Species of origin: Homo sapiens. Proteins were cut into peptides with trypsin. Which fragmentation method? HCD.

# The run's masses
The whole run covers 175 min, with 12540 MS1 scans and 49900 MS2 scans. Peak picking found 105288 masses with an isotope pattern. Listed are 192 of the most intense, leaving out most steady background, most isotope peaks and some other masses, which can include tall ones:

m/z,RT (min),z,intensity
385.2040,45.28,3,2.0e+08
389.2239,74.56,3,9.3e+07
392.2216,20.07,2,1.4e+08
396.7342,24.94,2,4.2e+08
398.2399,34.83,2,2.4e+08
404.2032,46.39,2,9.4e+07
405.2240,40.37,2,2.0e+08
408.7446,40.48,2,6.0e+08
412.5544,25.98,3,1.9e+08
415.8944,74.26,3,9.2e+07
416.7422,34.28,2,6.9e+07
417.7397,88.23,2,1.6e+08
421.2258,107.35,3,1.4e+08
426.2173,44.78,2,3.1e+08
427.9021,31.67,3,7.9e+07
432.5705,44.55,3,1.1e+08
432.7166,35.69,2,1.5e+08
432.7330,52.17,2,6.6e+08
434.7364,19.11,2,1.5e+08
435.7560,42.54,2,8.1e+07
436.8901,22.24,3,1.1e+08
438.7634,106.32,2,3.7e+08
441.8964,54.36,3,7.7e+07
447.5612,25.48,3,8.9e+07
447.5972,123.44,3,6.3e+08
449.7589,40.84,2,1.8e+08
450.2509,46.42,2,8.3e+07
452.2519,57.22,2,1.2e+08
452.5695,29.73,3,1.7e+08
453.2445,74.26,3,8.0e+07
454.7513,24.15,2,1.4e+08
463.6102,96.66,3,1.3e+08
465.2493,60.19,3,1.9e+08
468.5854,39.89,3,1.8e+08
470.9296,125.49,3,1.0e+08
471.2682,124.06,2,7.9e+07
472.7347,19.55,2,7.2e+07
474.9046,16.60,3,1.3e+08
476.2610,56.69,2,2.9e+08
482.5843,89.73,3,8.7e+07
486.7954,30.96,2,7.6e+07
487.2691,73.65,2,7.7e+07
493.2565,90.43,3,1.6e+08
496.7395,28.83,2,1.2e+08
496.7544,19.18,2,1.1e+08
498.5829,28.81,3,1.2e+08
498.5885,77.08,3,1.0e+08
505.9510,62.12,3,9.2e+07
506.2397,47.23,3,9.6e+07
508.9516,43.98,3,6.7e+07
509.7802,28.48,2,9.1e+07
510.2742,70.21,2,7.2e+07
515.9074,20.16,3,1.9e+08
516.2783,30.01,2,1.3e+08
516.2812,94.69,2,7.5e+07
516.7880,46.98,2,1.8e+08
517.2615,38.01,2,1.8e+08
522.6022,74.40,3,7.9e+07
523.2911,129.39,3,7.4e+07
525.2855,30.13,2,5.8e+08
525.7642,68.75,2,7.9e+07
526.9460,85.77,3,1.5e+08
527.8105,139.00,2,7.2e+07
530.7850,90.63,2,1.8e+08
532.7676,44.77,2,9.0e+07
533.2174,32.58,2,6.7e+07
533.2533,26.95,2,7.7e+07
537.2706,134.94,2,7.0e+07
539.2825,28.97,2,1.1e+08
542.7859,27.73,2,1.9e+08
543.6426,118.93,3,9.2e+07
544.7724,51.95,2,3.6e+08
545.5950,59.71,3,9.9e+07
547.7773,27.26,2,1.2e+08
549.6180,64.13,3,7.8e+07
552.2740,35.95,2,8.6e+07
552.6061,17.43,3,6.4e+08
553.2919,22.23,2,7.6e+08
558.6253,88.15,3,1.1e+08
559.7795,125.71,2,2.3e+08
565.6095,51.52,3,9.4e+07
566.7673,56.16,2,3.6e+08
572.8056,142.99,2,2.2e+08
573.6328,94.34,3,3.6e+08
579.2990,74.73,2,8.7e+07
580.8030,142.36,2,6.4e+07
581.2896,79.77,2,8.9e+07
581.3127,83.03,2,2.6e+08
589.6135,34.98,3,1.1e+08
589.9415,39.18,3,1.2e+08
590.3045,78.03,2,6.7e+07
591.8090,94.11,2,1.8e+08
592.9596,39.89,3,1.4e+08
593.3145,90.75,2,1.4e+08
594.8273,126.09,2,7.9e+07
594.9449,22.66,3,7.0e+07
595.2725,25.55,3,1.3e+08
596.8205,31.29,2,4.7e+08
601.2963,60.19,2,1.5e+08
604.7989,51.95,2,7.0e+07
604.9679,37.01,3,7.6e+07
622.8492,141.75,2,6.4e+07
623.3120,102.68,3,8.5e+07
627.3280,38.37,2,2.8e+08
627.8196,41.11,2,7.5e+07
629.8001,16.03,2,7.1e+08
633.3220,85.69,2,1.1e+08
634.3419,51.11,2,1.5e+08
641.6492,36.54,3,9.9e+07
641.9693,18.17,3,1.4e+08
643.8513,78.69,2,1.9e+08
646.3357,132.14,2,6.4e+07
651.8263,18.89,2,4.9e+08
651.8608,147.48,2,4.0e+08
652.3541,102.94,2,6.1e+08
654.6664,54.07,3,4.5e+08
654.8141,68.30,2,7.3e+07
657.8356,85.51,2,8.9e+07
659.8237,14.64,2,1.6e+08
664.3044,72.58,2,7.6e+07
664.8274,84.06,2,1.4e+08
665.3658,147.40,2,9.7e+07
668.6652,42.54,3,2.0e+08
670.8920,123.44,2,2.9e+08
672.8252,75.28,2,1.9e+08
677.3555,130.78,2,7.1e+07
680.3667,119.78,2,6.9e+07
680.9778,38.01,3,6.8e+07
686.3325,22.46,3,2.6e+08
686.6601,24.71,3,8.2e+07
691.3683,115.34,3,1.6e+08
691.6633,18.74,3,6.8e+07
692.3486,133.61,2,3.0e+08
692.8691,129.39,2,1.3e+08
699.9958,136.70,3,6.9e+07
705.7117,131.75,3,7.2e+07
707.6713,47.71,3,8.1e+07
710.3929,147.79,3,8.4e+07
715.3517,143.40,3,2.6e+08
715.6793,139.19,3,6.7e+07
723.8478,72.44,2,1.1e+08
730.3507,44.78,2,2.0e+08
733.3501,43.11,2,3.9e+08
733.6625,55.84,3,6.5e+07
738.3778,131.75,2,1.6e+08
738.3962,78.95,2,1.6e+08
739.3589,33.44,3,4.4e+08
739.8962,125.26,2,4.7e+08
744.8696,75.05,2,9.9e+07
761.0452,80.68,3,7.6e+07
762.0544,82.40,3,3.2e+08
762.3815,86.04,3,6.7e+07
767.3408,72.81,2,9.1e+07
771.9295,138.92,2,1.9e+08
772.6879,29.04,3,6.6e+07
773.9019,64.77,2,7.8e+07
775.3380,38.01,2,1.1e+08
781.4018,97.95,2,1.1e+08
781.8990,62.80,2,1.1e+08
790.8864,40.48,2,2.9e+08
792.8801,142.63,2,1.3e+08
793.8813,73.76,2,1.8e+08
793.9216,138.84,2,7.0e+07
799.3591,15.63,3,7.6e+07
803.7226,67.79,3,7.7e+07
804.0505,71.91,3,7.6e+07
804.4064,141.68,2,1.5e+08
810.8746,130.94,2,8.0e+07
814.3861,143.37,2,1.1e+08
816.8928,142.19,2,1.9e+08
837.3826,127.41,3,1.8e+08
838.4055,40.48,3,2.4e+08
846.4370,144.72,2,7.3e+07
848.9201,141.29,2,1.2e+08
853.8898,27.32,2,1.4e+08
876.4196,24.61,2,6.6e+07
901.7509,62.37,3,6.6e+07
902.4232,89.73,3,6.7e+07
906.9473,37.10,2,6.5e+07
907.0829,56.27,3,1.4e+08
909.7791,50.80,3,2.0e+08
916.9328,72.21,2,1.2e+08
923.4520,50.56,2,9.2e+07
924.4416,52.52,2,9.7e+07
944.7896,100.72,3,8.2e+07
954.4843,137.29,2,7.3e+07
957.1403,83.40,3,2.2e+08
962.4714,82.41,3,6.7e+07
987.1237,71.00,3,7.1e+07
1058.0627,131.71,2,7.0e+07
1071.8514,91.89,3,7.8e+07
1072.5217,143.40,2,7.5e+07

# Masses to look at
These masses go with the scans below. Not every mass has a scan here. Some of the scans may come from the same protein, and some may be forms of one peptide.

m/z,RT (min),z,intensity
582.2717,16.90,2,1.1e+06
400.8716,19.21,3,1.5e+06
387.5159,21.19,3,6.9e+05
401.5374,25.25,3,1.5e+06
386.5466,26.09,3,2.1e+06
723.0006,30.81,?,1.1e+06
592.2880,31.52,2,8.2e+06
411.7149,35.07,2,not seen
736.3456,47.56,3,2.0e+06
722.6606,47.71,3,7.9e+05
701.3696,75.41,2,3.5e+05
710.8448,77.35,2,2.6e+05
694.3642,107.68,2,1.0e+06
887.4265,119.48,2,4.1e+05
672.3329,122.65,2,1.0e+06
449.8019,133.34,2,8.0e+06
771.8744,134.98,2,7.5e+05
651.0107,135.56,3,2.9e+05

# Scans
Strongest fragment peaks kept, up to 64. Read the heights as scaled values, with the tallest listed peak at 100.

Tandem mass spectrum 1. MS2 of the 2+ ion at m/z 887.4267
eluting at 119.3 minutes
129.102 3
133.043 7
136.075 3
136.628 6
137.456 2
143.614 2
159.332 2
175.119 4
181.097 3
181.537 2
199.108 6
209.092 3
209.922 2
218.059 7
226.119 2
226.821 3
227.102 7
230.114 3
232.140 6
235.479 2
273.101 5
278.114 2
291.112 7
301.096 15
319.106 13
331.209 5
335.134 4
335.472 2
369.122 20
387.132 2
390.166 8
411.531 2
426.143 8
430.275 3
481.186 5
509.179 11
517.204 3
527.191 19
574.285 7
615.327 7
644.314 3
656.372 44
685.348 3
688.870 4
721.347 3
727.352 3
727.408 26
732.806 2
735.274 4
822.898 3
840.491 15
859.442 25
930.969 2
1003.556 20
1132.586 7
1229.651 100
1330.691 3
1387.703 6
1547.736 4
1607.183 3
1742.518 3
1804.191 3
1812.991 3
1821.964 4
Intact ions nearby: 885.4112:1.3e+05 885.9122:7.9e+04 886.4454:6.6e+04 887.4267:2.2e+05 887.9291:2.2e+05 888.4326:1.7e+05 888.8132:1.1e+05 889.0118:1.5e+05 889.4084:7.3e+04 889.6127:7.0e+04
Leading candidate: EPC(cam)GTPEYLAPEVVGR (confidence 99%)
From: CaM kinase-like vesicle-associated protein (CAMKV, Q8NCB2)
Assigned peaks: 1229.651 is y11, 656.372 is y6, 727.408 is y7, 369.122 is b3-H2O, 1003.556 is y9, 527.191 is b5-H2O, 840.491 is y8, 301.096 is internal C(cam)GT-H2O, 319.106 is internal C(cam)GT, 426.143 is b4-H2O, 390.166 is internal PEY, 133.043 is imm C(cam), 574.285 is internal PEYLA, 227.102 is b2, 615.327 is y11^2+, 1132.586 is y10, 218.059 is internal C(cam)G, 232.140 is y2, 199.108 is a2, 1387.703 is y13, 331.209 is y3, 1547.736 is y14, 175.119 is y1, 430.275 is y4, 685.348 is y13-H2O^2+, 822.898 is y15^2+, 1330.691 is y12, 209.092 is b2-H2O, 136.075 is imm Y, 387.132 is b3

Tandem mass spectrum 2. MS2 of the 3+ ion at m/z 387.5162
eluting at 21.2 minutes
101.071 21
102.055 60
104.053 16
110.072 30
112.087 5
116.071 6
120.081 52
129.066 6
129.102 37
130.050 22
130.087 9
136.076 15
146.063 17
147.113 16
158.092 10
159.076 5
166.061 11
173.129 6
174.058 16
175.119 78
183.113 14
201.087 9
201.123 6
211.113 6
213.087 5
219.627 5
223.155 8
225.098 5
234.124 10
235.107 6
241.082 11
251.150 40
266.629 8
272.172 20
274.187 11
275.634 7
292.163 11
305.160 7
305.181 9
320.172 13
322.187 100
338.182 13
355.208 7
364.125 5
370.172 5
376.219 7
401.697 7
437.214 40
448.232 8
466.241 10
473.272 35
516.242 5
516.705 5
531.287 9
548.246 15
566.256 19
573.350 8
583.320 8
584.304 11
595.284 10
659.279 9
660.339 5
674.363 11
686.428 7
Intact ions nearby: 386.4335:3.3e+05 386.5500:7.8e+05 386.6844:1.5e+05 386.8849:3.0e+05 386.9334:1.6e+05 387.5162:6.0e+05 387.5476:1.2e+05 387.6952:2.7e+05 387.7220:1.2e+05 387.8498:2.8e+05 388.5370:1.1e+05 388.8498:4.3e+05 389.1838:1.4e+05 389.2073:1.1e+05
Leading candidate: LHSQEEDFR (confidence 99%)
From: GRIP1-associated protein 1 (GRIPAP1, Q4V328)
Assigned peaks: 322.187 is y2, 175.119 is y1, 102.055 is imm E, 120.081 is imm F, 437.214 is y3, 251.150 is b2, 110.072 is imm H, 101.071 is imm Q, 566.256 is y4, 548.246 is y4-H2O, 320.172 is b3-H2O, 338.182 is b3, 158.092 is y1-NH3, 595.284 is b5, 466.241 is b4, 448.232 is b4-H2O, 223.155 is a2, 305.160 is y2-NH3, 225.098 is internal HS, 112.087 is imm R-NH3

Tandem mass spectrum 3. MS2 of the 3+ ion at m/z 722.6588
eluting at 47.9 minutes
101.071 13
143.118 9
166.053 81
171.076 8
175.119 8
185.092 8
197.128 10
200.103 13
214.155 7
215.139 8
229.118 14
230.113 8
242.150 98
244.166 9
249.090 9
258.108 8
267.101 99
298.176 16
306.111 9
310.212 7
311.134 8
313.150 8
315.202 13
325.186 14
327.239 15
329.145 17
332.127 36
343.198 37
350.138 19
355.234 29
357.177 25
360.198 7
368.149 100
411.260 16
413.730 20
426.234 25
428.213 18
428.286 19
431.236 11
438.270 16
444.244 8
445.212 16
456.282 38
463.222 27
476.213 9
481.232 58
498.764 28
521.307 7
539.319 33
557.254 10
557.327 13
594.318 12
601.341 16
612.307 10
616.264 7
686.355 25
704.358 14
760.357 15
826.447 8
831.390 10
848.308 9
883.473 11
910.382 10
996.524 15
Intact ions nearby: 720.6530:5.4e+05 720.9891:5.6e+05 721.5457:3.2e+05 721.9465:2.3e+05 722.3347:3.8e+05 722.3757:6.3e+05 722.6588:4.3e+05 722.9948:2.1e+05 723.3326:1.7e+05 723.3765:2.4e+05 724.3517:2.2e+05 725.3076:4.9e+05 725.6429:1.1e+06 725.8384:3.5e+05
Leading candidate: GPGASGEQPEPGEAAAGGAAEEAR (confidence 50%); alternatively another sequence or form (confidence 50%)
From: Golgi resident protein GCP60 (ACBD3, Q9H3P7), if the peptide is right
Assigned peaks: 760.357 is y8, 101.071 is imm Q, 831.390 is y9, 910.382 is b10, 175.119 is y1

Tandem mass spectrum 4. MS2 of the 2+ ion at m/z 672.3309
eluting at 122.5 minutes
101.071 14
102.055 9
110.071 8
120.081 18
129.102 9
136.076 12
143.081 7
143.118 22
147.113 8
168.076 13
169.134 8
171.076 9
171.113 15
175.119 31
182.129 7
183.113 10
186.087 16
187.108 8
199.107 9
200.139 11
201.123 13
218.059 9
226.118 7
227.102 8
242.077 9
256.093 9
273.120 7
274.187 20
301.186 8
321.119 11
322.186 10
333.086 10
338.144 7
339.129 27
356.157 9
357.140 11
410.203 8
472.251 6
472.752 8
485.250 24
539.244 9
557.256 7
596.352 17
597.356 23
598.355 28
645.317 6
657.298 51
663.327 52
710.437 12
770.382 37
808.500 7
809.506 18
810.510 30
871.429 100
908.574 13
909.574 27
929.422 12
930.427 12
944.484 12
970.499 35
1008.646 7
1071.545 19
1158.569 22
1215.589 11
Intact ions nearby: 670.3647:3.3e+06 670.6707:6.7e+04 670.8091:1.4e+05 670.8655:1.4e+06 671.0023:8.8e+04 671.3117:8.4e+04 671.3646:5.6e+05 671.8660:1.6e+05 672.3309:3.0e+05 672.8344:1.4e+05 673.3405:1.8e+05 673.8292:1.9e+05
Leading candidate: QGSTVTLGDFYR (confidence 99%)
From: Immunoglobulin-like domain-containing receptor 2 (ILDR2, Q71H61)
Assigned peaks: 871.429 is y7, 663.327 is precursor-H2O^2+, 657.298 is y5, 770.382 is y6, 970.499 is y8, 175.119 is y1, 485.250 is y3, 1158.569 is y10, 143.118 is internal LG-CO, 1071.545 is y9, 120.081 is imm F, 186.087 is b2, 171.113 is internal LG, 101.071 is a1, 168.076 is b2-H2O, 201.123 is internal TV, 136.076 is imm Y, 357.140 is b4-NH3, 1215.589 is y11, 183.113 is internal TV-H2O, 256.093 is b3-NH3, 356.157 is b4-H2O, 273.120 is b3, 557.256 is b6-NH3

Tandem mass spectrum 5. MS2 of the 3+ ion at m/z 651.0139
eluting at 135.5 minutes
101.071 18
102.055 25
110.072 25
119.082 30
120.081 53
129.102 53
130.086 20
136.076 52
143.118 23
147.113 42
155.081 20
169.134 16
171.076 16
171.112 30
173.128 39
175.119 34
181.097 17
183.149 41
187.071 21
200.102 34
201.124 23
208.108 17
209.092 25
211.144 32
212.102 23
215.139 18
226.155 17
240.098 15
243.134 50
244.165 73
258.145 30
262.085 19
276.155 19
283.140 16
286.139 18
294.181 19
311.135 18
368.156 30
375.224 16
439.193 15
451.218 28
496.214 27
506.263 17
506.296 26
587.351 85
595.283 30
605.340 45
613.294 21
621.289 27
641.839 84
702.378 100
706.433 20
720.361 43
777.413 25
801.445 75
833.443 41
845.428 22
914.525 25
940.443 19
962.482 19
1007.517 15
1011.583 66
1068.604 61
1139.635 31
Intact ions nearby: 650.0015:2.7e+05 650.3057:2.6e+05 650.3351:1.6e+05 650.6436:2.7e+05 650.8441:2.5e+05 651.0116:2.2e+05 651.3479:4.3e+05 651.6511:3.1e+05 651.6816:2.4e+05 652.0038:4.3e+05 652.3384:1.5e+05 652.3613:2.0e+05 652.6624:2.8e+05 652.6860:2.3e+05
Leading candidate: EGAAGAGVAQAGPLVDGELLR (confidence 99%)
From: GRIP1-associated protein 1 (GRIPAP1, Q4V328)
Assigned peaks: 702.378 is y6, 587.351 is y5, 801.445 is y7, 1011.583 is y9, 1068.604 is y10, 175.119 is y1, 200.102 is internal GAA, 1139.635 is y11, 595.283 is b8-H2O, 368.156 is b5-H2O, 496.214 is b7-H2O, 506.296 is y9^2+, 102.055 is a1, 914.525 is y8, 613.294 is b8, 187.071 is b2, 940.443 is b12, 294.181 is y5^2+, 101.071 is imm Q, 311.135 is b4-H2O, 439.193 is b6-H2O, 240.098 is b3-H2O

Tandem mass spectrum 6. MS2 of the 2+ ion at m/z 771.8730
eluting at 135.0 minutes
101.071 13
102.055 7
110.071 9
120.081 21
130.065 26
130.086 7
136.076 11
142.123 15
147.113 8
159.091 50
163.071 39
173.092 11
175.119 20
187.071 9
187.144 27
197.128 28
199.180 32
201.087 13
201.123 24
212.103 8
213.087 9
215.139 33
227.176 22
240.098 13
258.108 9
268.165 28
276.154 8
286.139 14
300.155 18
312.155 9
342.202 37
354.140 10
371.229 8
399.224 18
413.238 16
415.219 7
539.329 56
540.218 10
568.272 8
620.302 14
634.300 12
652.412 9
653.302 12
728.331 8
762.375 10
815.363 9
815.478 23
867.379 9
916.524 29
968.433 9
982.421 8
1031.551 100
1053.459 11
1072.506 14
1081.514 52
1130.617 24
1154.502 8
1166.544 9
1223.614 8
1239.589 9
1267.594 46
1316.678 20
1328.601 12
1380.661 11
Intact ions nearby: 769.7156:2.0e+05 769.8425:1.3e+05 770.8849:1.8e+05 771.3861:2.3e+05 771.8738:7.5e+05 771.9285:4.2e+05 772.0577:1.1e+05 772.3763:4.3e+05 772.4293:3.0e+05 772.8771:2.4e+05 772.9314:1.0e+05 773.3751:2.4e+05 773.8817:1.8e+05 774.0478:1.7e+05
Leading candidate: ITAEEAISHEWISG (confidence 99%)
From: CaM kinase-like vesicle-associated protein (CAMKV, Q8NCB2)
Assigned peaks: 1081.514 is b10, 159.091 is imm W, 1267.594 is b11, 163.071 is y2, 215.139 is b2, 197.128 is b2-H2O, 268.165 is b3-H2O, 187.144 is a2, 1328.601 is y12, 634.300 is b11^2+, 354.140 is internal SHE, 540.218 is internal SHEW, 110.071 is imm H, 815.363 is y7, 276.154 is y3, 728.331 is y6, 415.219 is b4, 102.055 is imm E

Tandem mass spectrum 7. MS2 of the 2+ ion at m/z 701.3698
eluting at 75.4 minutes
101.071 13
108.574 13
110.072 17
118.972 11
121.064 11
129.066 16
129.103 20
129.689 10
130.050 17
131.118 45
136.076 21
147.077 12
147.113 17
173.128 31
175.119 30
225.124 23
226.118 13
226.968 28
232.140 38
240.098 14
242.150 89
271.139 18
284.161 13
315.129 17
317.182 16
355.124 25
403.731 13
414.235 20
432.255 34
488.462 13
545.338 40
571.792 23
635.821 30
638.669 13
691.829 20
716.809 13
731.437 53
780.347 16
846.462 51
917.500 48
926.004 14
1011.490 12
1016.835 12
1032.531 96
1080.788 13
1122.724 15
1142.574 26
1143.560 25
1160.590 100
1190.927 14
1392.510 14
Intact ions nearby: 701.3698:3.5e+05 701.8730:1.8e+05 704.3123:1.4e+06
Leading candidate: IQQDADSVITVGR (confidence 99%)
From: Golgi resident protein GCP60 (ACBD3, Q9H3P7)
Assigned peaks: 1160.590 is y11, 1032.531 is y10, 242.150 is b2, 731.437 is y7, 846.462 is y8, 917.500 is y9, 545.338 is y5, 232.140 is y2, 432.255 is y4, 635.821 is y12-H2O^2+, 175.119 is y1, 1142.574 is y11-H2O, 1143.560 is y11-NH3, 225.124 is b2-NH3, 571.792 is y11-H2O^2+, 315.129 is internal QDA, 101.071 is imm Q

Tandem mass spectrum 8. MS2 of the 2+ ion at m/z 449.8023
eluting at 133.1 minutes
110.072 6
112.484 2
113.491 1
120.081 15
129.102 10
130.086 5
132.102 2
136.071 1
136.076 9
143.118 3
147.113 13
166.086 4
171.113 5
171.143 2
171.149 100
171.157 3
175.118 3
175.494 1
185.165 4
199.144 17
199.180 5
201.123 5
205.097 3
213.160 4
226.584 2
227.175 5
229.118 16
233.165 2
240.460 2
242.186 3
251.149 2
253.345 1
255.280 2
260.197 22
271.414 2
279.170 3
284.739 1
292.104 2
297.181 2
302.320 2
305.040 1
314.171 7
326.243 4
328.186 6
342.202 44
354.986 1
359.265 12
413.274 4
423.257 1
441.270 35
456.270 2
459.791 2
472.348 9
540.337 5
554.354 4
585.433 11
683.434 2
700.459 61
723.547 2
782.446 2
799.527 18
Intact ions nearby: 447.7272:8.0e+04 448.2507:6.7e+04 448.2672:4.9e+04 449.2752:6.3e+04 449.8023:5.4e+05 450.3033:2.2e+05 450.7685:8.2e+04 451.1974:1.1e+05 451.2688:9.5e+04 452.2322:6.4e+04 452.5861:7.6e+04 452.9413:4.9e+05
Leading candidate: VVDLLVIK (confidence 99%)
From: NADH dehydrogenase [ubiquinone] 1 alpha subcomplex subunit 6 (NDUFA6, P56556)
Assigned peaks: 171.149 is a2, 700.459 is y6, 342.202 is internal DLL, 441.270 is internal VDLL, 260.197 is y2, 799.527 is y7, 199.144 is b2, 229.118 is internal DL, 147.113 is y1, 359.265 is y3, 585.433 is y5, 129.102 is y1-H2O, 472.348 is y4, 314.171 is b3, 328.186 is internal VDL, 201.123 is internal DL-CO, 199.180 is internal LL-CO, 540.337 is b5, 130.086 is y1-NH3, 227.175 is internal LL, 185.165 is internal LV-CO, 326.243 is internal LLV, 213.160 is internal LV, 242.186 is y2-H2O, 683.434 is y6-NH3

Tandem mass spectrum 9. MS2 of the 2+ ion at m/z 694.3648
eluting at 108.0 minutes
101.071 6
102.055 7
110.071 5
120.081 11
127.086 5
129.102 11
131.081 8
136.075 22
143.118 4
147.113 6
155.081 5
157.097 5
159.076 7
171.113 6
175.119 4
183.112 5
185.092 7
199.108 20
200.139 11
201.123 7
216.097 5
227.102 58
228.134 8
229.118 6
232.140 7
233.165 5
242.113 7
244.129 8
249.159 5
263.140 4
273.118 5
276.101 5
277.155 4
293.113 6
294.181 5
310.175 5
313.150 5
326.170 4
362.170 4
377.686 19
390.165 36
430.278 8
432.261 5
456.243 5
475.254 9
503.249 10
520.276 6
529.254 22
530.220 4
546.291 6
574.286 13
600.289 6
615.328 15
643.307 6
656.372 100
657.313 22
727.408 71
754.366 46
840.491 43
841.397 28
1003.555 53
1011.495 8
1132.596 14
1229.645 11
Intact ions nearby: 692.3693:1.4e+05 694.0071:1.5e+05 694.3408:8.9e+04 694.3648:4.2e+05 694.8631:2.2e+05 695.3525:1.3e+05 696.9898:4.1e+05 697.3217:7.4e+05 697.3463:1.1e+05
Against scan 1, the neutral mass is about 386.12 Da lighter. Recurring here: that scan's y4, y6, y7, y8, y9, y10, y11 and y11^2+.
Leading candidate: GTPEYLAPEVVGR (confidence 99%)
From: CaM kinase-like vesicle-associated protein (CAMKV, Q8NCB2)
Assigned peaks: 656.372 is y6, 727.408 is y7, 227.102 is internal PE, 1003.555 is y9, 840.491 is y8, 390.165 is internal PEY, 136.075 is imm Y, 199.108 is internal TP, 615.328 is y11^2+, 1132.596 is y10, 574.286 is internal PEYLA, 129.102 is internal VG-CO, 1229.645 is y11, 503.249 is internal PEYL, 228.134 is a3, 131.081 is a2, 430.278 is y4, 159.076 is b2, 201.123 is internal EV-CO, 232.140 is y2, 102.055 is imm E, 643.307 is b6-H2O, 171.113 is internal TP-CO, 293.113 is internal EY, 229.118 is internal EV, 249.159 is internal YL-CO, 157.097 is internal VG, 326.170 is internal PEV, 530.220 is b5-H2O, 175.119 is y1, 277.155 is internal YL

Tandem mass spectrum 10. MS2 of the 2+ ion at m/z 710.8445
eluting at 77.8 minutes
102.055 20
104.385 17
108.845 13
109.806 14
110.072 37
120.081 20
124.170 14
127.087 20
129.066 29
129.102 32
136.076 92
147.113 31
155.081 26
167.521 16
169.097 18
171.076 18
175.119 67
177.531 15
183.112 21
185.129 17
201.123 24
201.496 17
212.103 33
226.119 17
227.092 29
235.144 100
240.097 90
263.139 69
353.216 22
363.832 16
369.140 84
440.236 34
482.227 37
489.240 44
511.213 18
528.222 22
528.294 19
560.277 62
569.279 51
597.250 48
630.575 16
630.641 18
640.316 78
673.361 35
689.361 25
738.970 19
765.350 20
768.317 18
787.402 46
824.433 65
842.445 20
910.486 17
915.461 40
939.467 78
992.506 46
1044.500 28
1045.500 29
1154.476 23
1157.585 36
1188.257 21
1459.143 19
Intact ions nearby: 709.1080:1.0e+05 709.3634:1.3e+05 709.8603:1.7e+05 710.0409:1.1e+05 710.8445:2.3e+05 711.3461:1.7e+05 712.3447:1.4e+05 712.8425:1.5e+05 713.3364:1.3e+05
Leading candidate: (pyro)-QQELDLAAEQHR (confidence 99%)
From: Triple functional domain protein (TRIO, O75962)
Assigned peaks: 240.097 is b2, 369.140 is b3, 939.467 is y8, 640.316 is y5, 175.119 is y1, 824.433 is y7, 569.279 is y4, 597.250 is b5, 482.227 is b4, 110.072 is imm H, 440.236 is y3, 212.103 is a2, 102.055 is imm E

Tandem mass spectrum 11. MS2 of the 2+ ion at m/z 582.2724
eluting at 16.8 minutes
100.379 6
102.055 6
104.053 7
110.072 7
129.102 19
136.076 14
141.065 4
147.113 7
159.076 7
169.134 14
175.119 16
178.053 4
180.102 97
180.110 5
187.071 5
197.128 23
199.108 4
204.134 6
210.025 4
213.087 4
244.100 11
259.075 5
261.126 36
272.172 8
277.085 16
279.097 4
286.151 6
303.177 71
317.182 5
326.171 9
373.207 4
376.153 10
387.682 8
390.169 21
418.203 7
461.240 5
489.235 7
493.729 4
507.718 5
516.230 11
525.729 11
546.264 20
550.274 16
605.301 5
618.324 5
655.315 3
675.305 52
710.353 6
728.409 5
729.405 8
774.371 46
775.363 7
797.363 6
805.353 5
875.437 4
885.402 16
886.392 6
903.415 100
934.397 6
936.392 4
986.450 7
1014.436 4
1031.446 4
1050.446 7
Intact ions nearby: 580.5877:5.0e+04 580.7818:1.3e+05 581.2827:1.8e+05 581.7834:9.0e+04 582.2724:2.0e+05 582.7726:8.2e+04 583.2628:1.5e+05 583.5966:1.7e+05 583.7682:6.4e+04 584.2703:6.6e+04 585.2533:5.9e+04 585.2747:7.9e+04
Leading candidate: LM(ox)EVEQDQR (confidence 99%)
From: CaM kinase-like vesicle-associated protein (CAMKV, Q8NCB2)
Assigned peaks: 903.415 is y7, 303.177 is y2, 675.305 is y5, 774.371 is y6, 261.126 is b2, 197.128 is b2-CH4SO, 390.169 is b3, 546.264 is y4, 885.402 is y7-H2O, 550.274 is precursor-CH4SO^2+, 277.085 is internal M(ox)E, 175.119 is y1, 525.729 is y8^2+, 376.153 is internal M(ox)EV, 326.171 is b3-CH4SO, 104.053 is imm M, 489.235 is b4, 1050.446 is y8, 418.203 is y3, 986.450 is y8-CH4SO, 286.151 is y2-NH3, 797.363 is b7-CH4SO, 886.392 is y7-NH3, 102.055 is imm E, 259.075 is internal M(ox)E-H2O, 461.240 is a4, 493.729 is y8-CH4SO^2+

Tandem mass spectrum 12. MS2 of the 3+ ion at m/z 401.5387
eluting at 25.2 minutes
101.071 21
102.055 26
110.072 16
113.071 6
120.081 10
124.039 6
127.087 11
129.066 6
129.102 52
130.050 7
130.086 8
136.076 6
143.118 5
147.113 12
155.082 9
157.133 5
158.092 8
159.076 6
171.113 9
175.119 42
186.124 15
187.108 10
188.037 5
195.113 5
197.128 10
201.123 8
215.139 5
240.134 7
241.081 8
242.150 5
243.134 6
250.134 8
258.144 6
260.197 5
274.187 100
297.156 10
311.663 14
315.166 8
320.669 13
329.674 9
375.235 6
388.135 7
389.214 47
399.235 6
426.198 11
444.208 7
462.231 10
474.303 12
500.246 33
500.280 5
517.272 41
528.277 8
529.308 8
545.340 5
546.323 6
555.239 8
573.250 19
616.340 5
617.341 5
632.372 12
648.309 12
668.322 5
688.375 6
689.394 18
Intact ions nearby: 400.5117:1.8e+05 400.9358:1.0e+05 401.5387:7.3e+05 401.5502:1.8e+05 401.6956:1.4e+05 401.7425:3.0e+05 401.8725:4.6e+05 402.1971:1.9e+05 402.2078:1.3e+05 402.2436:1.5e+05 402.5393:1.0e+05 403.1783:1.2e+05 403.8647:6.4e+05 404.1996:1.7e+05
Leading candidate: GKEEELQDVR (confidence 99%)
From: GRIP1-associated protein 1 (GRIPAP1, Q4V328)
Assigned peaks: 274.187 is y2, 389.214 is y3, 175.119 is y1, 517.272 is y4, 500.246 is y4-NH3, 102.055 is imm E, 101.071 is imm Q, 573.250 is b5, 186.124 is b2, 426.198 is b4-H2O, 297.156 is b3-H2O, 315.166 is b3, 555.239 is b5-H2O, 250.134 is y4-H2O^2+, 158.092 is y1-NH3, 388.135 is internal EEE, 444.208 is b4, 243.134 is internal EL, 215.139 is internal EL-CO, 668.322 is b6-H2O, 195.113 is y3^2+, 242.150 is internal LQ
Another precursor seems to contribute: LGSAVVTR/2 at m/z 401.74, with 171.113 is b2, 258.144 is b3, 375.235 is y3, 474.303 is y4, 545.340 is y5, 632.372 is y6, 689.394 is y7

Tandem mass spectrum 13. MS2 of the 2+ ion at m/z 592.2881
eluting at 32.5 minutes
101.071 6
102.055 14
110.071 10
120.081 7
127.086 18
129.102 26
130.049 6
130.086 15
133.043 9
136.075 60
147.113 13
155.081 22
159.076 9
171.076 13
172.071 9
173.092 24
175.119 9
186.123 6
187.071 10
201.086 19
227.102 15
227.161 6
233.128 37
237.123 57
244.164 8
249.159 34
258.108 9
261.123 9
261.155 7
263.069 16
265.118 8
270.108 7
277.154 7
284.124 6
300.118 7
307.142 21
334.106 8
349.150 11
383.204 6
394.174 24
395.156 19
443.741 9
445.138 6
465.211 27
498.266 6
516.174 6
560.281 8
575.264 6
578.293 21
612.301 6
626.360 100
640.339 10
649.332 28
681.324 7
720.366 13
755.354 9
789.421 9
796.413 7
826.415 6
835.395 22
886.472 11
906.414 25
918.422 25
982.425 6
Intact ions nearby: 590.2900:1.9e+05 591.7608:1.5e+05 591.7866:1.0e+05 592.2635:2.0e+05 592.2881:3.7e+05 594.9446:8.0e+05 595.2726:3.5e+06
Leading candidate: (pyro)-QGEPYPERPK (confidence 98%)
From: Centrosomal protein of 170 kDa protein B (CEP170B, Q9Y4F5)
Assigned peaks: 626.360 is y5, 136.075 is imm Y, 129.102 is y1-H2O, 395.156 is b4, 130.086 is y1-NH3, 102.055 is imm E, 147.113 is y1, 886.472 is y7, 443.741 is y7^2+, 789.421 is y6, 244.164 is y2, 270.108 is a3, 284.124 is internal GEP, 383.204 is internal PER, 101.071 is imm Q
Another precursor seems to contribute: AEM(ox)DAAIASC(cam)K/2 at m/z 591.76, with 201.086 is b2, 307.142 is y2, 394.174 is y3, 465.211 is y4, 578.293 is y5, 649.332 is y6, 720.366 is y7, 835.395 is y8, 982.425 is y9

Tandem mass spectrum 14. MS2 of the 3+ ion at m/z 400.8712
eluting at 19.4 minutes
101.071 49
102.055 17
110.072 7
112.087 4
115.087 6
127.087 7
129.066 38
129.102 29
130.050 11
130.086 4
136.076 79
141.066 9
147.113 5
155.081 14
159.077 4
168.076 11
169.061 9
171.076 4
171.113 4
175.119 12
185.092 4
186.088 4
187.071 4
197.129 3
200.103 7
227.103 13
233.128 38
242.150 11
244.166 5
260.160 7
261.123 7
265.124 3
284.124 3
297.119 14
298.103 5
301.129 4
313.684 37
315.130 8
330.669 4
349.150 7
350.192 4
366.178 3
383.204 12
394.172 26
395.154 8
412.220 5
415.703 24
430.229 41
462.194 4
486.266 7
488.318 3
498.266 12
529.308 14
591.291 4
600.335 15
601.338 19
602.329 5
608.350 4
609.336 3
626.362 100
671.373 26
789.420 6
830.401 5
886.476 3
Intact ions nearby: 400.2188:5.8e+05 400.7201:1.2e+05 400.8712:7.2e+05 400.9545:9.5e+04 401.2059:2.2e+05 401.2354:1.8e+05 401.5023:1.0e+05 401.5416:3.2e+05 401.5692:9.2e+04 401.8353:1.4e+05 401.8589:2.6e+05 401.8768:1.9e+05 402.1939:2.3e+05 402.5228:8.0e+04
Relative to scan 13, the neutral mass is about 17.03 Da heavier. The peaks in common include that scan's y1, y2, y5, y6 and y7.
Leading candidate: QGEPYPERPK (confidence 99%)
From: Centrosomal protein of 170 kDa protein B (CEP170B, Q9Y4F5)
Assigned peaks: 626.362 is y5, 136.076 is imm Y, 101.071 is a1, 233.128 is internal PY-CO, 313.684 is y5^2+, 129.102 is y1-H2O, 394.172 is b4-H2O, 102.055 is imm E, 529.308 is y4, 297.119 is b3-H2O, 227.103 is internal EP, 383.204 is internal PER, 168.076 is b2-H2O, 169.061 is b2-NH3, 315.130 is b3, 395.154 is b4-NH3, 261.123 is internal PY, 789.420 is y6, 147.113 is y1, 244.166 is y2, 298.103 is b3-NH3, 608.350 is y5-H2O, 130.086 is y1-NH3, 187.071 is internal GE, 159.077 is internal GE-CO, 112.087 is imm R-NH3, 186.088 is b2, 886.476 is y7, 609.336 is y5-NH3, 284.124 is internal GEP

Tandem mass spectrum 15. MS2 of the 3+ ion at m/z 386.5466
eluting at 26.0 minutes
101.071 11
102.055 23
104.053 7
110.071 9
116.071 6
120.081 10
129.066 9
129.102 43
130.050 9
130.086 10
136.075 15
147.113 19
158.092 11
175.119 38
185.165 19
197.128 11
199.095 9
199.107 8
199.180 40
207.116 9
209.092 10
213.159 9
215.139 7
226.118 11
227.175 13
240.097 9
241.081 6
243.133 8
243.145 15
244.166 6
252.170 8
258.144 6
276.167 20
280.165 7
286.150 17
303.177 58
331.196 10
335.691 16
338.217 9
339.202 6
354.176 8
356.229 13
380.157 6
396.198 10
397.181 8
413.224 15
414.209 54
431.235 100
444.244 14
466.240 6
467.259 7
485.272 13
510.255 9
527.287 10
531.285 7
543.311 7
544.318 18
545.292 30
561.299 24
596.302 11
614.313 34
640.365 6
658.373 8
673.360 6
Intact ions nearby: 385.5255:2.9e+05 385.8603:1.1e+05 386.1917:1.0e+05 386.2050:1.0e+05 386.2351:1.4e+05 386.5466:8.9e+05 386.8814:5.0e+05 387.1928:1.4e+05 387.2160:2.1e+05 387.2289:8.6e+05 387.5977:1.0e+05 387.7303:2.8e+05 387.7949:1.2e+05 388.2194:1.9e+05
Leading candidate: NKIEELQQR (confidence 98%)
From: GRIP1-associated protein 1 (GRIPAP1, Q4V328)
Assigned peaks: 431.235 is y3, 303.177 is y2, 414.209 is y3-NH3, 175.119 is y1, 614.313 is b5, 102.055 is imm E, 544.318 is y4, 286.150 is y2-NH3, 413.224 is y3-H2O, 243.145 is b2, 485.272 is b4, 356.229 is b3, 596.302 is b5-H2O, 226.118 is b2-NH3, 101.071 is imm Q, 158.092 is y1-NH3, 527.287 is y4-NH3, 338.217 is b3-H2O, 243.133 is internal IE, 467.259 is b4-H2O, 215.139 is internal IE-CO, 673.360 is y5, 339.202 is b3-NH3

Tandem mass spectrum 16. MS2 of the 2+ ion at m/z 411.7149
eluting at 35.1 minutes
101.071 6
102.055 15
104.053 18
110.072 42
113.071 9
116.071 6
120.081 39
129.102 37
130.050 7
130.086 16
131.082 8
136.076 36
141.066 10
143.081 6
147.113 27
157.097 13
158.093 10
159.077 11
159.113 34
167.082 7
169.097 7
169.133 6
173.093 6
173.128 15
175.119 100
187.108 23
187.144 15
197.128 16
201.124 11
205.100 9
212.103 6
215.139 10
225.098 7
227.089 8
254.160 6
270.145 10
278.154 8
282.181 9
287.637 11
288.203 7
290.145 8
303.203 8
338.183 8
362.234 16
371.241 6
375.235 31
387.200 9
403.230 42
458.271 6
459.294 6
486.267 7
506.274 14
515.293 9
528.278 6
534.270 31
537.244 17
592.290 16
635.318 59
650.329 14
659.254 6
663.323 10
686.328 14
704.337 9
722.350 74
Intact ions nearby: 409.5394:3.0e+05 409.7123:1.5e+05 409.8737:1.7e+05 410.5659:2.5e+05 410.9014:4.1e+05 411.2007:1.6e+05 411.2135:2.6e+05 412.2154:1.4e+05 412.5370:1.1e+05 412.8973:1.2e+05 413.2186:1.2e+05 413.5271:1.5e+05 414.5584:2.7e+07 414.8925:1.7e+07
Leading candidate: VSTMLDR selected as M+1 (confidence 99%)
From: Triple functional domain protein (TRIO, O75962)
Assigned peaks: 175.119 is y1, 722.350 is y6, 635.318 is y5, 403.230 is y3, 159.113 is a2, 534.270 is y4, 187.108 is b2, 104.053 is imm M, 158.093 is y1-NH3, 270.145 is b3-H2O, 704.337 is y6-H2O, 290.145 is y2, 169.097 is b2-H2O

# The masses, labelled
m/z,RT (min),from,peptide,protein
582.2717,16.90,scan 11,LM(ox)EVEQDQR,CAMKV
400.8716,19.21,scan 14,QGEPYPERPK,CEP170B
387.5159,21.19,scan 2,LHSQEEDFR,GRIPAP1
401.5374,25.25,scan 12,GKEEELQDVR,GRIPAP1
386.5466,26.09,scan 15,NKIEELQQR,GRIPAP1
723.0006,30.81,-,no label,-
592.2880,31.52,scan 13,(pyro)-QGEPYPERPK,CEP170B
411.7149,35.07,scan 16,VSTMLDR selected as M+1,TRIO
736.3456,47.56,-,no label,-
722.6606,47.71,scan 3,GPGASGEQPEPGEAAAGGAAEEAR (uncertain),"ACBD3, if the peptide is right"
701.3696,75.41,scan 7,IQQDADSVITVGR,ACBD3
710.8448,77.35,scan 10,(pyro)-QQELDLAAEQHR,TRIO
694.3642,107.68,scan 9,GTPEYLAPEVVGR,CAMKV
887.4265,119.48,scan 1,EPC(cam)GTPEYLAPEVVGR,CAMKV
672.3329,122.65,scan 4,QGSTVTLGDFYR,ILDR2
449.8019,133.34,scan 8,VVDLLVIK,NDUFA6
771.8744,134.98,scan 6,ITAEEAISHEWISG,CAMKV
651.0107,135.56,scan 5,EGAAGAGVAQAGPLVDGELLR,GRIPAP1

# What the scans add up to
- Scans 1, 6, 9 and 11: 4 peptides of CaM kinase-like vesicle-associated protein (CAMKV, Q8NCB2). These scans cover residues 179-194 and 266-288 of its 501 residues.
- Scans 2, 5, 12 and 15: 4 peptides of GRIP1-associated protein 1 (GRIPAP1, Q4V328). These scans cover residues 82-90, 119-139, 258-266 and 560-569 of its 841 residues.
- Scans 10 and 16: 2 peptides of Triple functional domain protein (TRIO, O75962). These scans cover residues 311-317 and 889-900 of its 3097 residues.